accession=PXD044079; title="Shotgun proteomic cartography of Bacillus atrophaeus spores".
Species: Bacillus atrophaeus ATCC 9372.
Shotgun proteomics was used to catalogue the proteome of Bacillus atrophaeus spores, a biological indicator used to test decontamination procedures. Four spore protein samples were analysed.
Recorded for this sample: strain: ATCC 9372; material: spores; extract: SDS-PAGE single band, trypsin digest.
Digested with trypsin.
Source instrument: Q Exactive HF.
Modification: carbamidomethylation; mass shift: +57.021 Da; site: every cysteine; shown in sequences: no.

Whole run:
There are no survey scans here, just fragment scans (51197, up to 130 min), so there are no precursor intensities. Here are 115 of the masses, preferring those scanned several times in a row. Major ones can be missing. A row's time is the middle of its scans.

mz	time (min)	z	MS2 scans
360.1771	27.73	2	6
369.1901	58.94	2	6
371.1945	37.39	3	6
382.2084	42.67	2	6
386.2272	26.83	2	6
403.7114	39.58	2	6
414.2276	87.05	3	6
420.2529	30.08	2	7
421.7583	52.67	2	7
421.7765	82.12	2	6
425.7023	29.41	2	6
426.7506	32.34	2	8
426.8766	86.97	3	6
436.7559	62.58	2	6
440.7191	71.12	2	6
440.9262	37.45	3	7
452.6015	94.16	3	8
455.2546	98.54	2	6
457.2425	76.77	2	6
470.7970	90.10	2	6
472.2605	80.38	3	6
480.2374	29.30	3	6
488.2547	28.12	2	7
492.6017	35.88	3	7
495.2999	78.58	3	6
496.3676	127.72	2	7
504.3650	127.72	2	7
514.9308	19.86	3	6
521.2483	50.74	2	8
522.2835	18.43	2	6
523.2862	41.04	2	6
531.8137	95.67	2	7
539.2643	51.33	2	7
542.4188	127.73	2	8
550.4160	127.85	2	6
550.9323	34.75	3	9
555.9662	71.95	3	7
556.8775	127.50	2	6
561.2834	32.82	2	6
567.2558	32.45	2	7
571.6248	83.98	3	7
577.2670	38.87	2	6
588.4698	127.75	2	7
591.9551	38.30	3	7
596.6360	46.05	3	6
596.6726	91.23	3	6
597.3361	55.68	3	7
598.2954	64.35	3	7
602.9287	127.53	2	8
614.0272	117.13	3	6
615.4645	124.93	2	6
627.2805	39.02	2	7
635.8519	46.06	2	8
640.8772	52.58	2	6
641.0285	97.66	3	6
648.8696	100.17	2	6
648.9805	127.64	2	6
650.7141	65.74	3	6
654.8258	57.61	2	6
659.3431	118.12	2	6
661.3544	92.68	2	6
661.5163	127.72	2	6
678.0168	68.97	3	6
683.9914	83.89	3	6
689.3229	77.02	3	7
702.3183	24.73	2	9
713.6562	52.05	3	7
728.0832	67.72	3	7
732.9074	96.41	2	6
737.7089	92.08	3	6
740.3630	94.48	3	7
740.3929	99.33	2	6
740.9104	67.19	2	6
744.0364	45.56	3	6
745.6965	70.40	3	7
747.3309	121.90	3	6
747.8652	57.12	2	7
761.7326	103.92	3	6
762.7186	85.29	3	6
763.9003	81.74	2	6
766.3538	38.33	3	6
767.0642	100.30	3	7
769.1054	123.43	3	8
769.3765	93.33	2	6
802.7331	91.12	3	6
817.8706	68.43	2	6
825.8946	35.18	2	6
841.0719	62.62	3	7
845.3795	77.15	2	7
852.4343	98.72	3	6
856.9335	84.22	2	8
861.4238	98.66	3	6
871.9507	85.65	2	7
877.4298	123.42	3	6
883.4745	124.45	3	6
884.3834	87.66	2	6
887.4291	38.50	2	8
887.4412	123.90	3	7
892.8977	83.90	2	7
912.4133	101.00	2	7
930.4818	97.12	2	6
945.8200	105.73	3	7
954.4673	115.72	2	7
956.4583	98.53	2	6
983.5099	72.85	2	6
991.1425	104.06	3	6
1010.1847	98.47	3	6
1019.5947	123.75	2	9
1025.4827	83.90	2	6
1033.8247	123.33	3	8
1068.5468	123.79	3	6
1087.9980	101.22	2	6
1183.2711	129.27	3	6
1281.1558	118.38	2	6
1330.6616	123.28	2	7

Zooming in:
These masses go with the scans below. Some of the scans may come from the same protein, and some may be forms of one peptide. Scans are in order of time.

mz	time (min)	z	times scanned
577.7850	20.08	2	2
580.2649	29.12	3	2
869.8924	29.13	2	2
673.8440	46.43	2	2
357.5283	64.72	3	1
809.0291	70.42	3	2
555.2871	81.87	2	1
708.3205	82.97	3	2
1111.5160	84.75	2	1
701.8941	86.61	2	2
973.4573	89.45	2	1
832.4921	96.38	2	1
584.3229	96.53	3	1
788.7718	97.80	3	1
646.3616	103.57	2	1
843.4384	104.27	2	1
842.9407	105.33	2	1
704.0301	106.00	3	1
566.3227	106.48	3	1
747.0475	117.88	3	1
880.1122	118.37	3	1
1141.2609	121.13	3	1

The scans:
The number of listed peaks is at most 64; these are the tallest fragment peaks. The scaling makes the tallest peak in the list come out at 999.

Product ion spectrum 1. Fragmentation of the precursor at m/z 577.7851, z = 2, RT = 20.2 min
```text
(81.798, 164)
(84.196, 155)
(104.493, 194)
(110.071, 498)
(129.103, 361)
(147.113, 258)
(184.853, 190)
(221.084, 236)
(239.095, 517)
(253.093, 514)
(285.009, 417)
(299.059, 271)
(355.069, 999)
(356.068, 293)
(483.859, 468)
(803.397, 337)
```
Proposed sequence: HDVPQCTAVK (probable)
Source protein: NAD-dependent protein deacetylase (cobB, A0ABN3ZBB2)
What each peak is: y1 147.11 | y7 803.40 | b2 253.09 | y1-H2O 129.10 | imm(H) 110.07

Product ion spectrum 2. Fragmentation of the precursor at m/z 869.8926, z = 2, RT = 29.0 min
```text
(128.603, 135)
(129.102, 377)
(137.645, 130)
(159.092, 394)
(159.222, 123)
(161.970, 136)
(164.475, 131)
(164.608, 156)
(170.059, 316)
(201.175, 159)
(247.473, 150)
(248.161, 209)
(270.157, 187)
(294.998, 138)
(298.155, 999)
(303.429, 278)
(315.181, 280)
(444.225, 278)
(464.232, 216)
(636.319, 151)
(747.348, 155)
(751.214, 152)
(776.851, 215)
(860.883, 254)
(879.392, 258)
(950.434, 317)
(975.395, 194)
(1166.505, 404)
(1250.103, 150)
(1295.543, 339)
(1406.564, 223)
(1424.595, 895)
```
Proposed sequence: WKEESEADQTASETK (confident)
Source protein: Permease IIC component (BATR1942_17130, A0ABN3ZFH6)
What each peak is: y2 248.16 | y4 464.23 | y6 636.32 | y8 879.39 | y9 950.43 | y11 1166.51 | y12 1295.54 | y13 1424.60 | y14^2+ 776.85 | b2 315.18 | b3 444.23 | b8 975.40 | y1-H2O 129.10 | y7-NH3 747.35 | y13-H2O 1406.56 | b2-NH3 298.16 | precursor-H2O^2+ 860.88 | imm(W) 159.09

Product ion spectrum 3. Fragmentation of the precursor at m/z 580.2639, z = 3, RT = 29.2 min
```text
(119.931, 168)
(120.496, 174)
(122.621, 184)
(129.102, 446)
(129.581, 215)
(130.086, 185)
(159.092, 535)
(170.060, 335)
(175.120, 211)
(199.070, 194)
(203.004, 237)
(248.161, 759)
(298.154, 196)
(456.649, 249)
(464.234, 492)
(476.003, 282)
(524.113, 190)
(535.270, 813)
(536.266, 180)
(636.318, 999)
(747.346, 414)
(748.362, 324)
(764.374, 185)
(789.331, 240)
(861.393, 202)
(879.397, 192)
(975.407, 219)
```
Same neutral mass as scan 2, in a different charge state and at about the same time. Recurring here: that scan's b8, y2, y4, y6 and y8.
Proposed sequence: WKEESEADQTASETK (confident)
Source protein: Permease IIC component (BATR1942_17130, A0ABN3ZFH6)
What each peak is: y2 248.16 | y4 464.23 | y5 535.27 | y6 636.32 | y7 764.37 | y8 879.40 | b6 789.33 | b8 975.41 | y1-H2O 129.10 | y1-NH3 130.09 | y7-NH3 747.35 | y8-H2O 861.39 | b2-NH3 298.15 | imm(W) 159.09

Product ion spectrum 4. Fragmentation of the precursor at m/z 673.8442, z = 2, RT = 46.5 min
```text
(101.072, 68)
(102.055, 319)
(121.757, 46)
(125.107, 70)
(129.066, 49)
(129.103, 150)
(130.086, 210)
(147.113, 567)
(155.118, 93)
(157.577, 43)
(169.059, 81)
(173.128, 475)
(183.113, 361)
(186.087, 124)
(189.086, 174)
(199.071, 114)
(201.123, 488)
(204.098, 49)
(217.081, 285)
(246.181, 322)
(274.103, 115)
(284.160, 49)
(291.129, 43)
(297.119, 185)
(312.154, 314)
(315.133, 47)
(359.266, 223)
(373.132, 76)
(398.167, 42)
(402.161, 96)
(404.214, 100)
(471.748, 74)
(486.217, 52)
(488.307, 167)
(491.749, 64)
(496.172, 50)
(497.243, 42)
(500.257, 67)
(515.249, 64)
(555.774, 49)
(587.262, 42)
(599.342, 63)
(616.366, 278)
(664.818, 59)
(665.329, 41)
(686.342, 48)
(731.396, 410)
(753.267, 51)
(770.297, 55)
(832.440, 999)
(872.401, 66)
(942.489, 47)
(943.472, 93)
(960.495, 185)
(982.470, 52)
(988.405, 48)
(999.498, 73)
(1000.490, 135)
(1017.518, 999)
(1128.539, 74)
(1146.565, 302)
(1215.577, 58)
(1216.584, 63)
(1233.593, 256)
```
Proposed sequence: LSEGQTDQELVK (confident)
Source protein: Transcription-repair-coupling factor (mfd, A0ABN3ZH94)
What each peak is: y1 147.11 | y2 246.18 | y3 359.27 | y4 488.31 | y5 616.37 | y6 731.40 | y7 832.44 | y8 960.50 | y9 1017.52 | y10 1146.57 | y11 1233.59 | b2 201.12 | b5 515.25 | y1-H2O 129.10 | y1-NH3 130.09 | y5-NH3 599.34 | y8-H2O 942.49 | y8-NH3 943.47 | y8-H2O^2+ 471.75 | y9-NH3 1000.49 | y9-H2O^2+ 500.26 | y11-H2O 1215.58 | b2-H2O 183.11 | b3-H2O 312.15 | a2 173.13 | precursor-NH3^2+ 665.33 | int GQ 186.09 | int SE-CO 189.09 | int SE-H2O 199.07 | int SE 217.08 | int SEG 274.10 | int DQE 373.13 | int SEGQ 402.16 | int DQEL 486.22 | imm(Q) 101.07 | imm(E) 102.06 | y11-H2O isotope 1216.58

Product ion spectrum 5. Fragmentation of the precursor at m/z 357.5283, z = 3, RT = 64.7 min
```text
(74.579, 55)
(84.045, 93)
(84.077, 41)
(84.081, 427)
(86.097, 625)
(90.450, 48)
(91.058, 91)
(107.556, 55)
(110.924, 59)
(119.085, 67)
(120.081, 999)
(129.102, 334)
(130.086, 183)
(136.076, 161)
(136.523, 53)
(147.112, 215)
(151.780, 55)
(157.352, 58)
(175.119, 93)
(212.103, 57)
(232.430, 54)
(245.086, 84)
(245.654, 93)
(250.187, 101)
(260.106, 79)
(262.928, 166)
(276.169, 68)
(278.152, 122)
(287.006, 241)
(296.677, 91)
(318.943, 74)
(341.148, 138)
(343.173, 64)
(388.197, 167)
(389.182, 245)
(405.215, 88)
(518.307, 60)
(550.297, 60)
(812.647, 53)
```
Proposed sequence: FKELFQMK (confident)
Source protein: NAD-dependent protein deacetylase (cobB, A0ABN3ZBB2)
What each peak is: y1 147.11 | y2 278.15 | b2 276.17 | b3 405.22 | b4 518.31 | y1-H2O 129.10 | y1-NH3 130.09 | y3-H2O 388.20 | y3-NH3 389.18 | int QM 260.11 | imm(E-H2O) 84.05 | imm(K-NH3) 84.08 | imm(L/I) 86.10 | imm(F) 120.08

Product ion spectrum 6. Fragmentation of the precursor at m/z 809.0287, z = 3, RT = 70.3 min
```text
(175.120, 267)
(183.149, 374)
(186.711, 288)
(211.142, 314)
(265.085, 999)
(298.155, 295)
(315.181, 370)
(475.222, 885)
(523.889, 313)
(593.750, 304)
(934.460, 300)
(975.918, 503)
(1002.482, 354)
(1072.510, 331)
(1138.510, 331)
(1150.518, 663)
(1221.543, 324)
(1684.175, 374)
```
Against scan 2, this peptide measures about 686.29 Da heavier. Shared peaks include scan 2's b2. Moved by the same mass: that scan's y2 to 934.46 (y8 here), y4 to 1150.52 (y10 here).
Proposed sequence: WKEESEADQTASETKETPLDM (probable)
Source protein: Permease IIC component (BATR1942_17130, A0ABN3ZFH6)
What each peak is: y2 265.09 | y4 475.22 | y8 934.46 | y10 1150.52 | y11 1221.54 | b2 315.18 | b17^2+ 975.92 | b20^2+ 1138.51 | b2-NH3 298.16 | b10-H2O^2+ 593.75 | int PL-CO 183.15 | int PL 211.14

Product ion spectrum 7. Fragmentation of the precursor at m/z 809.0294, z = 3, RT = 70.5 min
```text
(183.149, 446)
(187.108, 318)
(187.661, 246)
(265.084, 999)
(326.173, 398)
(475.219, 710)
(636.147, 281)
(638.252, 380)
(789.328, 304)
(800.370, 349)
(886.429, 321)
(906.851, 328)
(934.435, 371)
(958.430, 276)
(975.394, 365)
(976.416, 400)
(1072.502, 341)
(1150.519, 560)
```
The same precursor as scan 6 and at about the same time. The peaks in common include scan 6's y2, y4 and y10.
Proposed sequence: WKEESEADQTASETKETPLDM (probable)
Source protein: Permease IIC component (BATR1942_17130, A0ABN3ZFH6)
What each peak is: y2 265.08 | y4 475.22 | y8 934.44 | y10 1150.52 | b6 789.33 | b8 975.39

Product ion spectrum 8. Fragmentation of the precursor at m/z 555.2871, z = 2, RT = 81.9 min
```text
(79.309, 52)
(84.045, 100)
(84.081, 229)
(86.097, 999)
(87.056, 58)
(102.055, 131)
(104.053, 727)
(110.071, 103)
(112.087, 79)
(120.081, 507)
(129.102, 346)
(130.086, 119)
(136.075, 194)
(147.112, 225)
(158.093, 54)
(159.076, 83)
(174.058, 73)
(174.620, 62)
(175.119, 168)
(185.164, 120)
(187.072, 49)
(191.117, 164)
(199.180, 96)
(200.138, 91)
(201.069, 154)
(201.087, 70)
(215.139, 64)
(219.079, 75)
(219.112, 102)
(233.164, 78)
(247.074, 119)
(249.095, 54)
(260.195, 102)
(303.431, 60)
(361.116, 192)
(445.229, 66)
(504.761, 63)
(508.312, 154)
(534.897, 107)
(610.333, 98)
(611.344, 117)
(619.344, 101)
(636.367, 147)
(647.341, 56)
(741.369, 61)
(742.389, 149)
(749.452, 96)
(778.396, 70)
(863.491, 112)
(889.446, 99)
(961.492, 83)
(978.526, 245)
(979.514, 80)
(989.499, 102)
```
Proposed sequence: MDNIQTFIK (confident)
Source protein: Transcription-repair-coupling factor (mfd, A0ABN3ZH94)
What each peak is: y1 147.11 | y2 260.20 | y4 508.31 | y5 636.37 | y6 749.45 | y7 863.49 | y8 978.53 | b2 247.07 | b3 361.12 | y1-H2O 129.10 | y1-NH3 130.09 | y5-NH3 619.34 | y8-NH3 961.49 | a2 219.08 | imm(Q-NH3) 84.05 | imm(K-NH3) 84.08 | imm(L/I) 86.10 | imm(N) 87.06 | imm(M) 104.05 | imm(F) 120.08

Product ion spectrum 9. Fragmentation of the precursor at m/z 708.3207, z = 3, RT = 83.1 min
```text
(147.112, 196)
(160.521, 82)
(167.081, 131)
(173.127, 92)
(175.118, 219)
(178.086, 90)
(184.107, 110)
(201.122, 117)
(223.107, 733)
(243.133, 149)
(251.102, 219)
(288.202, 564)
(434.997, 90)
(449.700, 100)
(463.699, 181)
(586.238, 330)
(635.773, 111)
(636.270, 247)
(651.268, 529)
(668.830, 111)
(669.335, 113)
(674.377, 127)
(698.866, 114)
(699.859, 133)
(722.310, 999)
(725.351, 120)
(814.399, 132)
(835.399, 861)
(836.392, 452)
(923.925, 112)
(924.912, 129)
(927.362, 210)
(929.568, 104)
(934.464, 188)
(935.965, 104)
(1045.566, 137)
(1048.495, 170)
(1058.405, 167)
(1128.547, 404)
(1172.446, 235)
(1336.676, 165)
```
Proposed sequence: QMQSFHGQMNVLASEMER (probable)
Source protein: Transcription-repair-coupling factor (mfd, A0ABN3ZH94)
What each peak is: y1 175.12 | y5 651.27 | y6 722.31 | y7 835.40 | y8 934.46 | y9 1048.50 | y16-NH3^2+ 923.93 | b8-NH3 927.36 | b8-H2O^2+ 463.70 | b9-NH3 1058.41 | b10-NH3 1172.45 | b10-H2O^2+ 586.24 | b11-H2O^2+ 635.77 | b11-NH3^2+ 636.27

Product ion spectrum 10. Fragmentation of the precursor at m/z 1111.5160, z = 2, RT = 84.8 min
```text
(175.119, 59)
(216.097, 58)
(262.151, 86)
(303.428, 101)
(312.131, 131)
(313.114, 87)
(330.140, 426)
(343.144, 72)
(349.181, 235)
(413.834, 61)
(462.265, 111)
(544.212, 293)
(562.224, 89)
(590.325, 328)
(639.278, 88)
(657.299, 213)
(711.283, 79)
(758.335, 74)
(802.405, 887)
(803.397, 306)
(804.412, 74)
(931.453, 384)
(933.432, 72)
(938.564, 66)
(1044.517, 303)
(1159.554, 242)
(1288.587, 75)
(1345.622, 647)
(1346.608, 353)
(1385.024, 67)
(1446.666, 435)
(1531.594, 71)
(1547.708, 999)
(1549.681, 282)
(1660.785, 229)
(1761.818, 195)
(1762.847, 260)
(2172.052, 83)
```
Proposed sequence: NSQMTITTGEDIEPDQLSSR (confident)
Source protein: Transcription-repair-coupling factor (mfd, A0ABN3ZH94)
What each peak is: y1 175.12 | y2 262.15 | y3 349.18 | y4 462.27 | y5 590.33 | y7 802.41 | y8 931.45 | y9 1044.52 | y10 1159.55 | y11 1288.59 | y12 1345.62 | y13 1446.67 | y14 1547.71 | y15 1660.79 | y16 1761.82 | b3 330.14 | b5 562.22 | b3-H2O 312.13 | b3-NH3 313.11 | b5-H2O 544.21 | b6-H2O 657.30 | int SQ 216.10

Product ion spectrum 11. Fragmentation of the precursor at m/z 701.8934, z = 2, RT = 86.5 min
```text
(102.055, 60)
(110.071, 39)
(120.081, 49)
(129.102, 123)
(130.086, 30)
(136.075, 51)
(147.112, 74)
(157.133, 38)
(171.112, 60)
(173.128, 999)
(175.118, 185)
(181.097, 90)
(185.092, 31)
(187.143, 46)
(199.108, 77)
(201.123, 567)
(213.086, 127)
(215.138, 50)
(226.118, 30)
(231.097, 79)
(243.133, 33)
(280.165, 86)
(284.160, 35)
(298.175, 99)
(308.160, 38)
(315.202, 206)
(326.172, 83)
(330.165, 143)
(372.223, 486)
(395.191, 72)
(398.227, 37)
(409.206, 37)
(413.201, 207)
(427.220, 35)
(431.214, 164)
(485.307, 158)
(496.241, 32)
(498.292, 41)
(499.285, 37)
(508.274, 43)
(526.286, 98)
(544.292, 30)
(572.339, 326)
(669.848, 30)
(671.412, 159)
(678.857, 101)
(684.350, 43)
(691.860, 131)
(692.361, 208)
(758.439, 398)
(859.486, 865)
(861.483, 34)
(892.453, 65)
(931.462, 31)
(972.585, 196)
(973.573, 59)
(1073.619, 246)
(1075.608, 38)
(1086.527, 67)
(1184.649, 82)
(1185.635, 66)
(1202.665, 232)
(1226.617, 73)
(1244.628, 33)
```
Proposed sequence: SIETLTSVSIGPAK (confident)
Source protein: Transcription-repair-coupling factor (mfd, A0ABN3ZH94)
What each peak is: y1 147.11 | y3 315.20 | y4 372.22 | y5 485.31 | y6 572.34 | y7 671.41 | y8 758.44 | y9 859.49 | y11 1073.62 | y12 1202.67 | b2 201.12 | b3 330.17 | b4 431.21 | b5 544.29 | b12 1185.64 | y1-H2O 129.10 | y1-NH3 130.09 | y3-NH3 298.18 | y12-H2O 1184.65 | b4-H2O 413.20 | b5-H2O 526.29 | a2 173.13 | int IG 171.11 | int TL-CO 187.14 | int ET-H2O 213.09 | int TL 215.14 | int GPA 226.12 | int ET 231.10 | int IE 243.13 | imm(E) 102.06

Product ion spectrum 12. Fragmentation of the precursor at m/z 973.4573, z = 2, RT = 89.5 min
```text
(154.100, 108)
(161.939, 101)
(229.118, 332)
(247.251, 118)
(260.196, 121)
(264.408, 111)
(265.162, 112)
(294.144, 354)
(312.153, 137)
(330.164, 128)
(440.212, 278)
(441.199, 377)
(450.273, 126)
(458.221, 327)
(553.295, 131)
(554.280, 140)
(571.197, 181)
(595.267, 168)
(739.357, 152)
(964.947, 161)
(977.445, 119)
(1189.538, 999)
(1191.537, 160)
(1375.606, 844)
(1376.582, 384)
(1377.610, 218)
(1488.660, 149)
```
Proposed sequence: QTVEIGEPDENDMVEIK (probable)
Source protein: ABC transporter component (BATR1942_14575, A0ABM5M1C3)
What each peak is: y2 260.20 | y8 977.45 | y10 1189.54 | y10^2+ 595.27 | y12 1375.61 | y13 1488.66 | b4 458.22 | b3-NH3 312.15 | b4-H2O 440.21 | b4-NH3 441.20 | b5-H2O 553.30 | b5-NH3 554.28 | b7-H2O 739.36 | precursor-NH3^2+ 964.95 | int VE 229.12 | int TVE 330.16 | int PDEND 571.20

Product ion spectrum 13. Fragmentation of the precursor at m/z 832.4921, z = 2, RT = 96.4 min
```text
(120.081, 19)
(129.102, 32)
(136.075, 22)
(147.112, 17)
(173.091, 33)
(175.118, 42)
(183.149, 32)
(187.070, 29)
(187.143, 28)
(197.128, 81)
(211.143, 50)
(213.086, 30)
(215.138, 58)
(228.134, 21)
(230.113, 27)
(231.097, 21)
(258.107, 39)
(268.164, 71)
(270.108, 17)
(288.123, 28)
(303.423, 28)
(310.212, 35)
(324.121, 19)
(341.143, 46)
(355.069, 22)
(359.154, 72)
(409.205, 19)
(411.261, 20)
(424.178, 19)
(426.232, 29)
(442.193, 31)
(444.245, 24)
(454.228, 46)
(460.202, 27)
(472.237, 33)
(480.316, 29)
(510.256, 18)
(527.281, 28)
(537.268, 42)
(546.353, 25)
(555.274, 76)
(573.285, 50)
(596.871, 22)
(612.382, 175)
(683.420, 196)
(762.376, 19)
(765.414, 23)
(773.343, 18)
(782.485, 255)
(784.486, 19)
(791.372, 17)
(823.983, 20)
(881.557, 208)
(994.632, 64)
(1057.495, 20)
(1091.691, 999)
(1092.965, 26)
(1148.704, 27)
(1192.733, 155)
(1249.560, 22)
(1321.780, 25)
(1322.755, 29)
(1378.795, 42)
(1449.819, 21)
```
Proposed sequence: LTAGETPIVVAPVAAVR (confident)
Source protein: Transcription-repair-coupling factor (mfd, A0ABN3ZH94)
What each peak is: y1 175.12 | y6 612.38 | y7 683.42 | y8 782.49 | y9 881.56 | y10 994.63 | y11 1091.69 | y11^2+ 546.35 | y12 1192.73 | y12^2+ 596.87 | y13 1321.78 | y14 1378.80 | y15 1449.82 | b2 215.14 | b5 472.24 | b6 573.29 | b2-H2O 197.13 | b3-H2O 268.16 | b5-H2O 454.23 | b6-H2O 555.27 | b8-H2O 765.41 | a2 187.14 | a5 444.25 | precursor-NH3^2+ 823.98 | int TA 173.09 | int PI-CO 183.15 | int GE 187.07 | int PI 211.14 | int ET-H2O 213.09 | int TAG 230.11 | int ET 231.10 | int AGE 258.11 | int PIV 310.21 | int TAGE 359.15 | int TPIV 411.26 | int PIVVA 480.32

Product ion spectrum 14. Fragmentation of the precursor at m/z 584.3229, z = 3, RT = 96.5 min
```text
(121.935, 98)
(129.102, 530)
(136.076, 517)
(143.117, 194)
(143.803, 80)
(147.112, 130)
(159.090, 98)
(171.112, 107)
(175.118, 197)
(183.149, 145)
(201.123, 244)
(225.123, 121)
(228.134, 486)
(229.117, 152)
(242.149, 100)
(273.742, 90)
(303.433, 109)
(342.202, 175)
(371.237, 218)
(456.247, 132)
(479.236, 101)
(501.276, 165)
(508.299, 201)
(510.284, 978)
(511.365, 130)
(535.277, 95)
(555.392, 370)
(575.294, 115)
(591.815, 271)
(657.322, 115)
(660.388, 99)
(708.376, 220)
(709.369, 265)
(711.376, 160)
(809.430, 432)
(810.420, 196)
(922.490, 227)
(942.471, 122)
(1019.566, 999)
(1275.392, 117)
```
Proposed sequence: GGIIDIYPLTAEHPVR (confident)
Source protein: Transcription-repair-coupling factor (mfd, A0ABN3ZH94)
What each peak is: y1 175.12 | y3 371.24 | y4 508.30 | y6 708.38 | y7 809.43 | y9 1019.57 | y9^2+ 510.28 | y10^2+ 591.82 | b3 228.13 | b5 456.25 | y9-H2O^2+ 501.28 | int GI-CO 143.12 | int GI 171.11 | int ID-CO 201.12 | int ID 229.12 | int IID 342.20 | imm(Y) 136.08

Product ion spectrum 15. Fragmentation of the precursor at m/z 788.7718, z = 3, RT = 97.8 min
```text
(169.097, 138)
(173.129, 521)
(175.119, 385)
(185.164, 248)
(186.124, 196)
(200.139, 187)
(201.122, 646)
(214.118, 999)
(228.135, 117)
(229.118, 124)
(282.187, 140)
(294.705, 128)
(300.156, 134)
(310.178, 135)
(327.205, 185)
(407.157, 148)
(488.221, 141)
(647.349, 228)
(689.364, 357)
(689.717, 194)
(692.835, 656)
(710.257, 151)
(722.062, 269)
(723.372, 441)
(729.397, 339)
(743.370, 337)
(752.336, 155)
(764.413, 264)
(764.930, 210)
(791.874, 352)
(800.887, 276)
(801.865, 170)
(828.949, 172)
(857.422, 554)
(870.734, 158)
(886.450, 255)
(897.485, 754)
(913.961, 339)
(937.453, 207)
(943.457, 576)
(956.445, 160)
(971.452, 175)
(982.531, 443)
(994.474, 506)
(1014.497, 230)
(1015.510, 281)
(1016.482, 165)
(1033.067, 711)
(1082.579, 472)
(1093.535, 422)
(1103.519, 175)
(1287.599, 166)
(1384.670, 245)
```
Proposed sequence: SIVTGLHEGLREQLLAGLSGSAR (probable)
Source protein: Transcription-repair-coupling factor (mfd, A0ABN3ZH94)
What each peak is: y1 175.12 | y7 647.35 | y16^2+ 828.95 | y17^2+ 897.49 | y19^2+ 982.53 | y20^2+ 1033.07 | y21^2+ 1082.58 | y21^3+ 722.06 | b2 201.12 | b3-H2O 282.19 | a2 173.13 | int EGL 300.16

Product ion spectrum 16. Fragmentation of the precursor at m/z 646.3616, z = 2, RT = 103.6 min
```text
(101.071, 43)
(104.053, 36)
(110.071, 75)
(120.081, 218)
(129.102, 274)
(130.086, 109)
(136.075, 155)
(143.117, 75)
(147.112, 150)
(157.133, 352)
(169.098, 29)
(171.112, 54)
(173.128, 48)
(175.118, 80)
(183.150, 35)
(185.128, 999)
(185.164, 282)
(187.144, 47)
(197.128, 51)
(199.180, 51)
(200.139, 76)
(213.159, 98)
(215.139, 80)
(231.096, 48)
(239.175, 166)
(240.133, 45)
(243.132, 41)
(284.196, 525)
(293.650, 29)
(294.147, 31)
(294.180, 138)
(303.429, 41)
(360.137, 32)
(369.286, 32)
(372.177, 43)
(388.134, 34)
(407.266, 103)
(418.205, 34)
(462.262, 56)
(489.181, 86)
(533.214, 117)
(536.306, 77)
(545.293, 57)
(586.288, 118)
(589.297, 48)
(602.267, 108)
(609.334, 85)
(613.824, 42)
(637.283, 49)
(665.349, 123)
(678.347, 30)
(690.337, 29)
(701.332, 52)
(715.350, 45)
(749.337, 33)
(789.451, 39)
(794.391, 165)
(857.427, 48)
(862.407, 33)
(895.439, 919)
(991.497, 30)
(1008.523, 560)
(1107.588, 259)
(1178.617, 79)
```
Proposed sequence: LAVITEEELFK (confident)
Source protein: Transcription-repair-coupling factor (mfd, A0ABN3ZH94)
What each peak is: y1 147.11 | y2 294.18 | y3 407.27 | y4 536.31 | y5 665.35 | y6 794.39 | y7 895.44 | y8 1008.52 | y9 1107.59 | y10 1178.62 | b2 185.13 | b3 284.20 | y1-H2O 129.10 | y1-NH3 130.09 | y8-NH3 991.50 | y9-H2O^2+ 545.29 | a2 157.13 | int AV-CO 143.12 | int AV 171.11 | int VI-CO 185.16 | int IT-CO 187.14 | int IT-H2O 197.13 | int VI 213.16 | int IT 215.14 | int TE 231.10 | int EL 243.13 | int TEE 360.14 | int EEL 372.18 | int EEE 388.13 | int TEEE 489.18 | imm(F) 120.08

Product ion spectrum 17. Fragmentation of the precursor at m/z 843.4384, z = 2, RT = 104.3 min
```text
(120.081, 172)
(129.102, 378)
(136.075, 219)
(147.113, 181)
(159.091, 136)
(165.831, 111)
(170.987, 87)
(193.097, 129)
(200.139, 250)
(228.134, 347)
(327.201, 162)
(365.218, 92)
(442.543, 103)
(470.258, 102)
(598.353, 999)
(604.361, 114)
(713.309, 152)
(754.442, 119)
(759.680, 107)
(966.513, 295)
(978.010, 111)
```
Proposed sequence: NIVFNMPDGVPPAVSK isolated at M+1 (likely) or NIVFN[Deamidated]MPDGVPPAVSK (unlikely)
Deamidation and a 13C precursor both add about 1 Da.
Source protein: Permease IIC component (BATR1942_17130, A0ABN3ZFH6)
What each peak is, assuming the first: y1 147.11 | y6 598.35 | y8 754.44 | y10 966.51 | b2 228.13 | b3 327.20 | y1-H2O 129.10 | a2 200.14 | int VPPA 365.22 | imm(F) 120.08

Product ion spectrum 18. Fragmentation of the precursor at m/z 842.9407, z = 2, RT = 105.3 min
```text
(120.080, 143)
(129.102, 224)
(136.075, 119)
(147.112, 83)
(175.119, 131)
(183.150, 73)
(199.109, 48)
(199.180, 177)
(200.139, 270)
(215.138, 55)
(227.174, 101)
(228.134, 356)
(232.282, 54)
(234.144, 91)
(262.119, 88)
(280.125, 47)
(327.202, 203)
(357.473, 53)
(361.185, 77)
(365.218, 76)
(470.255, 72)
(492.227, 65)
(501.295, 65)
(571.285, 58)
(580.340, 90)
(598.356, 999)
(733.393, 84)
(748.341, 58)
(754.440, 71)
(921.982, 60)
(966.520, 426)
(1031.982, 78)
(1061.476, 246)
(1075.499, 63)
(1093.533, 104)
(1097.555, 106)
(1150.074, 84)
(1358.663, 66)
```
Proposed sequence: NIVFNMPDGVPPAVSK (confident)
Source protein: Permease IIC component (BATR1942_17130, A0ABN3ZFH6)
What each peak is: y1 147.11 | y2 234.14 | y5 501.30 | y6 598.36 | y8 754.44 | y10 966.52 | y11 1097.56 | y13 1358.66 | b2 228.13 | b3 327.20 | y1-H2O 129.10 | y6-H2O 580.34 | b5-NH3 571.29 | a2 200.14 | int FN 262.12 | int VFN 361.19 | int VPPA 365.22 | int VFNM 492.23 | imm(F) 120.08

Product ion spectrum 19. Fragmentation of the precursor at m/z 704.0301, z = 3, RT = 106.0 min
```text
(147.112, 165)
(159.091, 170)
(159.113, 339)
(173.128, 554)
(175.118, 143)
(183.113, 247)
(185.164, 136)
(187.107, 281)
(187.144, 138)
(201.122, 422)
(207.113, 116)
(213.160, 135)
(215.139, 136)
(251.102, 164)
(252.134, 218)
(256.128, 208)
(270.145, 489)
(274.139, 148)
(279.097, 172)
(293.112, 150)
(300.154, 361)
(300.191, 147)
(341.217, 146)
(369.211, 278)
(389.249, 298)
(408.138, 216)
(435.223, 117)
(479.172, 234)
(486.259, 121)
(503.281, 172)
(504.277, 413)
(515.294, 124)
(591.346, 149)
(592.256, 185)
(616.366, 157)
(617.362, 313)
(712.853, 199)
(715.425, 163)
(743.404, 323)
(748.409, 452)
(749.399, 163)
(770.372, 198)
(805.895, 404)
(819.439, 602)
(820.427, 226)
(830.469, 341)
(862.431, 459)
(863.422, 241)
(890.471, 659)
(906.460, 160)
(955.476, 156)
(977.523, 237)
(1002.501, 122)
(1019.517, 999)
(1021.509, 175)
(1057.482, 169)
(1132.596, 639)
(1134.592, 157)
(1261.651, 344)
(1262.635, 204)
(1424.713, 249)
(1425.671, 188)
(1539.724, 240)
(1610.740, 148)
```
Proposed sequence: LSSVLADYEIEAAMIDNKK (confident)
Source protein: Transcription-repair-coupling factor (mfd, A0ABN3ZH94)
What each peak is: y1 147.11 | y3 389.25 | y4 504.28 | y5 617.36 | y6 748.41 | y7 819.44 | y8 890.47 | y9 1019.52 | y10 1132.60 | y11 1261.65 | y12 1424.71 | y12^2+ 712.85 | y13 1539.72 | y13^2+ 770.37 | y14^2+ 805.90 | y15^2+ 862.43 | y17^2+ 955.48 | b2 201.12 | y4-H2O 486.26 | y9-NH3 1002.50 | b2-H2O 183.11 | b3-H2O 270.15 | b4-H2O 369.21 | a2 173.13 | int SV-CO 159.11 | int VL-CO 185.16 | int SV 187.11 | int VL 213.16 | int DY-CO 251.10 | int SSV-H2O 256.13 | int SSV 274.14 | int DY 279.10 | int YE 293.11 | int LAD 300.15 | int SVL 300.19 | int DYE 408.14

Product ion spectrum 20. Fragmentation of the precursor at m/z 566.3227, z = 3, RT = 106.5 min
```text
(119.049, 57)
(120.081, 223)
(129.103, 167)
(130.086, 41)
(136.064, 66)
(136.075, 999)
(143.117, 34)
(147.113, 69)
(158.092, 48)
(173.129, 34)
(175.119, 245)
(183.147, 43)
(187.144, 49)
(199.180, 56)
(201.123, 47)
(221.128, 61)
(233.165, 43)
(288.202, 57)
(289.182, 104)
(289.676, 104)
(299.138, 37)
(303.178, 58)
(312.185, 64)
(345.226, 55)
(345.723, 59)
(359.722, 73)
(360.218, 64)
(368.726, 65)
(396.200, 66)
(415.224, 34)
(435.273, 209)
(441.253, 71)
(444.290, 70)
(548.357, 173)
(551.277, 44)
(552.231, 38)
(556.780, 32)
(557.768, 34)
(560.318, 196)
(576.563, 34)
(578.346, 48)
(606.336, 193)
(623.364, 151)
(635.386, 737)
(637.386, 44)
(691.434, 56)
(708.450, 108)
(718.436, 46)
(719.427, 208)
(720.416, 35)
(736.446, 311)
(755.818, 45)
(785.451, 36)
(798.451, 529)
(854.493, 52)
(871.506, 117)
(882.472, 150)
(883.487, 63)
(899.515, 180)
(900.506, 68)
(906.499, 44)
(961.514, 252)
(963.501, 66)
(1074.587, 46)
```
Proposed sequence: QQRPILYYSLFLR (confident)
Source protein: Transcription-repair-coupling factor (mfd, A0ABN3ZH94)
What each peak is: y1 175.12 | y2 288.20 | y3 435.27 | y4 548.36 | y5 635.39 | y6 798.45 | y7 961.51 | y8 1074.59 | b5 623.36 | b5^2+ 312.19 | b6 736.45 | b6^2+ 368.73 | b7 899.52 | y1-NH3 158.09 | b3-NH3 396.20 | b5-NH3 606.34 | b5-H2O^2+ 303.18 | b6-H2O 718.44 | b6-NH3 719.43 | b6-H2O^2+ 359.72 | b6-NH3^2+ 360.22 | b7-NH3 882.47 | b7-H2O^2+ 441.25 | a6 708.45 | precursor-H2O^3+ 560.32 | int SL-CO 173.13 | int SL 201.12 | imm(F) 120.08 | imm(Y) 136.08

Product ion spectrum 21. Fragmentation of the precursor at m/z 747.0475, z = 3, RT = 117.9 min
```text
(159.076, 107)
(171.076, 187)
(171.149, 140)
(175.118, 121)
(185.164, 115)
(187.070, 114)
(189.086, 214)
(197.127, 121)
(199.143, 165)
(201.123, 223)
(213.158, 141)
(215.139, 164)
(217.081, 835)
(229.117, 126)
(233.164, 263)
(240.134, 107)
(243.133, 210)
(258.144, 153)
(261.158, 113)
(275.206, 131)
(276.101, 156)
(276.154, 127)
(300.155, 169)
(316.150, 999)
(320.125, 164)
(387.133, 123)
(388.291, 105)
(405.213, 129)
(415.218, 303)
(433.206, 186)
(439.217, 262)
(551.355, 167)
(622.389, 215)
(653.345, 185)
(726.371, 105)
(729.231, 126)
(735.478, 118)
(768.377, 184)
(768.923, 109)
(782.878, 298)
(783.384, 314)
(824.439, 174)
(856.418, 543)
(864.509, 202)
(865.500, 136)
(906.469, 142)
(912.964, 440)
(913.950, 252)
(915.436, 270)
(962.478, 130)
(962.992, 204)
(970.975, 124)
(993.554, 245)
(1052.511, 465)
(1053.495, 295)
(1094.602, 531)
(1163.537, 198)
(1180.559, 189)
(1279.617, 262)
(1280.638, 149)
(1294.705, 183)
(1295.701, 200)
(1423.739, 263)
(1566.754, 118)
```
Proposed sequence: TDVVLFGDIVQHFDTLYEK (confident)
Source protein: NAD-dependent protein deacetylase (cobB, A0ABN3ZBB2)
What each peak is: y2 276.15 | y3 439.22 | y5 653.35 | y6 768.38 | y7 915.44 | y8 1052.51 | y9 1180.56 | y10 1279.62 | y13^2+ 782.88 | y14^2+ 856.42 | y15^2+ 912.96 | y16^2+ 962.48 | b2 217.08 | b3 316.15 | b4 415.22 | y2-H2O 258.14 | y9-NH3 1163.54 | a2 189.09 | int VV-CO 171.15 | int VL-CO 185.16 | int TL-H2O 197.13 | int VV 199.14 | int DI-CO 201.12 | int VL 213.16 | int TL 215.14 | int DI 229.12 | int LF-CO 233.16 | int LF 261.16 | int FGD 320.13 | int LFGD 433.21 | y13^2+ isotope 783.38
Likely also present: ADLEM[Oxidation]QIESLTEELAYLKK (3+), giving b2 187.07 | y2 275.21 | b3 300.16 | y3 388.29 | y4 551.36 | y5 622.39 | y6 735.48 | y8 993.55 | y9 1094.60

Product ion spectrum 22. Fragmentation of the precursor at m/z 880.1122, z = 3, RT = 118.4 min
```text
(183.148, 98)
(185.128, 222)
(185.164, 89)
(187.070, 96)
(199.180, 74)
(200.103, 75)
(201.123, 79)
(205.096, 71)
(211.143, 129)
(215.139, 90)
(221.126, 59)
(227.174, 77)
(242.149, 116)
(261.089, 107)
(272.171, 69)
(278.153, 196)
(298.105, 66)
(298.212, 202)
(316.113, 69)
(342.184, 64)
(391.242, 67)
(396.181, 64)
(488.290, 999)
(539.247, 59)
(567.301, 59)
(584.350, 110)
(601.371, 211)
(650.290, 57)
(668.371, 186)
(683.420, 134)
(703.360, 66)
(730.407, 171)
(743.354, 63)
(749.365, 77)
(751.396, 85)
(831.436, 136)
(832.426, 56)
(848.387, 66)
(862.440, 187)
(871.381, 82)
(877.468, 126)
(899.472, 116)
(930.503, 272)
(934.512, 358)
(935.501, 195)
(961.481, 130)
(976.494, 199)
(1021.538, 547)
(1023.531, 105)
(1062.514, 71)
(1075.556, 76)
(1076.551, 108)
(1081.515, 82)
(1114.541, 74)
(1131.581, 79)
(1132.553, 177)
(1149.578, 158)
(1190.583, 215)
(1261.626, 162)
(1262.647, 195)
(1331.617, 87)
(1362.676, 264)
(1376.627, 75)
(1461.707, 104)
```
Proposed sequence: ALAQGQVYVMEGELQSGFELPLMK (confident)
Source protein: Transcription-repair-coupling factor (mfd, A0ABN3ZH94)
What each peak is: y2 278.15 | y3 391.24 | y4 488.29 | y5 601.37 | y6 730.41 | y8 934.51 | y9 1021.54 | y10 1149.58 | b2 185.13 | b7 668.37 | b8 831.44 | b9 930.50 | b11 1190.58 | y5-NH3 584.35 | y10-H2O 1131.58 | y10-NH3 1132.55 | int LP-CO 183.15 | int EG 187.07 | int AQ 200.10 | int GF 205.10 | int LP 211.14 | int LQ 242.15 | int ME 261.09 | int EGE-H2O 298.11 | int EGE 316.11 | int PLM 342.18

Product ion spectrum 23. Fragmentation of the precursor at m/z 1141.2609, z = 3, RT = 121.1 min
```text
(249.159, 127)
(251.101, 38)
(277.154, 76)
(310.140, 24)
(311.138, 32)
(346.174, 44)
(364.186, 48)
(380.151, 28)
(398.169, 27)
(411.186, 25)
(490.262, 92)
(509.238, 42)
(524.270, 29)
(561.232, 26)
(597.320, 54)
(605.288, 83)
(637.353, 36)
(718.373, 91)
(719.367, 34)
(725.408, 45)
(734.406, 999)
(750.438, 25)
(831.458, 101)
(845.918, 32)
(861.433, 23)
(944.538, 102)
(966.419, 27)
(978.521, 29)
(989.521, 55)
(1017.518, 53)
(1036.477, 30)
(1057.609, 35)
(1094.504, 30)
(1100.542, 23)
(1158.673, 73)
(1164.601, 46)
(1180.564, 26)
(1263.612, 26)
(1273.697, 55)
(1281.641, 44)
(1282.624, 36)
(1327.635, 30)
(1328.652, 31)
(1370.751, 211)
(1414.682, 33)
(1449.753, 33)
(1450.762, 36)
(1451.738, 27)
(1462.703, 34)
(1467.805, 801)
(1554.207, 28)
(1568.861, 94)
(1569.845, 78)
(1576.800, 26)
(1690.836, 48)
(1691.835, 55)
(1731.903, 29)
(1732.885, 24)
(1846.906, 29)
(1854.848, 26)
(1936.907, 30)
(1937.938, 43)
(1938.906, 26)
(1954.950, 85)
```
Proposed sequence: YLSYFYEKPASLLDYTPPDTLLLLDEVSR (probable)
Source protein: Transcription-repair-coupling factor (mfd, A0ABN3ZH94)
What each peak is: y4 490.26 | y5 605.29 | y6 718.37 | y7 831.46 | y8 944.54 | y10 1158.67 | y11 1273.70 | y11^2+ 637.35 | y12 1370.75 | y13 1467.81 | y13^2+ 734.41 | y14 1568.86 | y15 1731.90 | b2 277.15 | b3 364.19 | b7 966.42 | b8 1094.50 | b14 1690.84 | b14^2+ 845.92 | b16 1954.95 | y13-NH3 1450.76 | y13-H2O^2+ 725.41 | b3-H2O 346.17 | b4-H2O 509.24 | b16-NH3 1937.94 | a2 249.16 | int SY 251.10 | int PPD 310.14 | int YF 311.14 | int SYF 398.17 | int TPPD 411.19 | int PPDTL 524.27 | int SYFY 561.23 | int PASLLD 597.32 | b14 isotope 1691.84

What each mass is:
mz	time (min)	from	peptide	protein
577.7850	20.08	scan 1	HDVPQCTAVK	cobB
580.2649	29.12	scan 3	WKEESEADQTASETK	Permease IIC component (A0ABN3ZFH6)
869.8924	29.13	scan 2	WKEESEADQTASETK	Permease IIC component (A0ABN3ZFH6)
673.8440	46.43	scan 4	LSEGQTDQELVK	mfd
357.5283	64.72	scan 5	FKELFQMK	cobB
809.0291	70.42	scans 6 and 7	WKEESEADQTASETKETPLDM	Permease IIC component (A0ABN3ZFH6)
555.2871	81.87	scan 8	MDNIQTFIK	mfd
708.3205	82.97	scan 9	QMQSFHGQMNVLASEMER	mfd
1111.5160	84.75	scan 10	NSQMTITTGEDIEPDQLSSR	mfd
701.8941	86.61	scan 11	SIETLTSVSIGPAK	mfd
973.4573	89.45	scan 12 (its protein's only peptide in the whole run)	QTVEIGEPDENDMVEIK	ABC transporter component (A0ABM5M1C3) (rests on one peptide)
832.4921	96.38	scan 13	LTAGETPIVVAPVAAVR	mfd
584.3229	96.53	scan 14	GGIIDIYPLTAEHPVR	mfd
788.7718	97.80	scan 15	SIVTGLHEGLREQLLAGLSGSAR	mfd
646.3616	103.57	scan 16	LAVITEEELFK	mfd
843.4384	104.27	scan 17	NIVFNMPDGVPPAVSK isolated at M+1 (uncertain)	Permease IIC component (A0ABN3ZFH6)
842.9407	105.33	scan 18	NIVFNMPDGVPPAVSK	Permease IIC component (A0ABN3ZFH6)
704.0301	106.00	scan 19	LSSVLADYEIEAAMIDNKK	mfd
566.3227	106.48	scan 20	QQRPILYYSLFLR	mfd
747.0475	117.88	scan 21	TDVVLFGDIVQHFDTLYEK	cobB
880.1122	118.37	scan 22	ALAQGQVYVMEGELQSGFELPLMK	mfd
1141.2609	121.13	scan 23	YLSYFYEKPASLLDYTPPDTLLLLDEVSR	mfd

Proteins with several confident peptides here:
- Scans 1, 5 and 21: 3 peptides of NAD-dependent protein deacetylase (cobB, A0ABN3ZBB2). These scans cover residues 64-71, 141-150 and 162-180 of its 247 residues.
- Scans 2, 3, 6, 7, 17 and 18: 3 peptides of Permease IIC component (BATR1942_17130, A0ABN3ZFH6). These scans cover residues 170-185 and 430-450 of its 450 residues.
- Scans 4, 8, 9, 10, 11, 13, 14, 15, 16, 19, 20, 22 and 23: 13 peptides of Transcription-repair-coupling factor (mfd, A0ABN3ZH94). These scans cover residues 1-9, 16-38, 110-126, 137-156, 178-193, 214-227, 274-314, 356-368, 385-402 and 423-476 of its 1177 residues.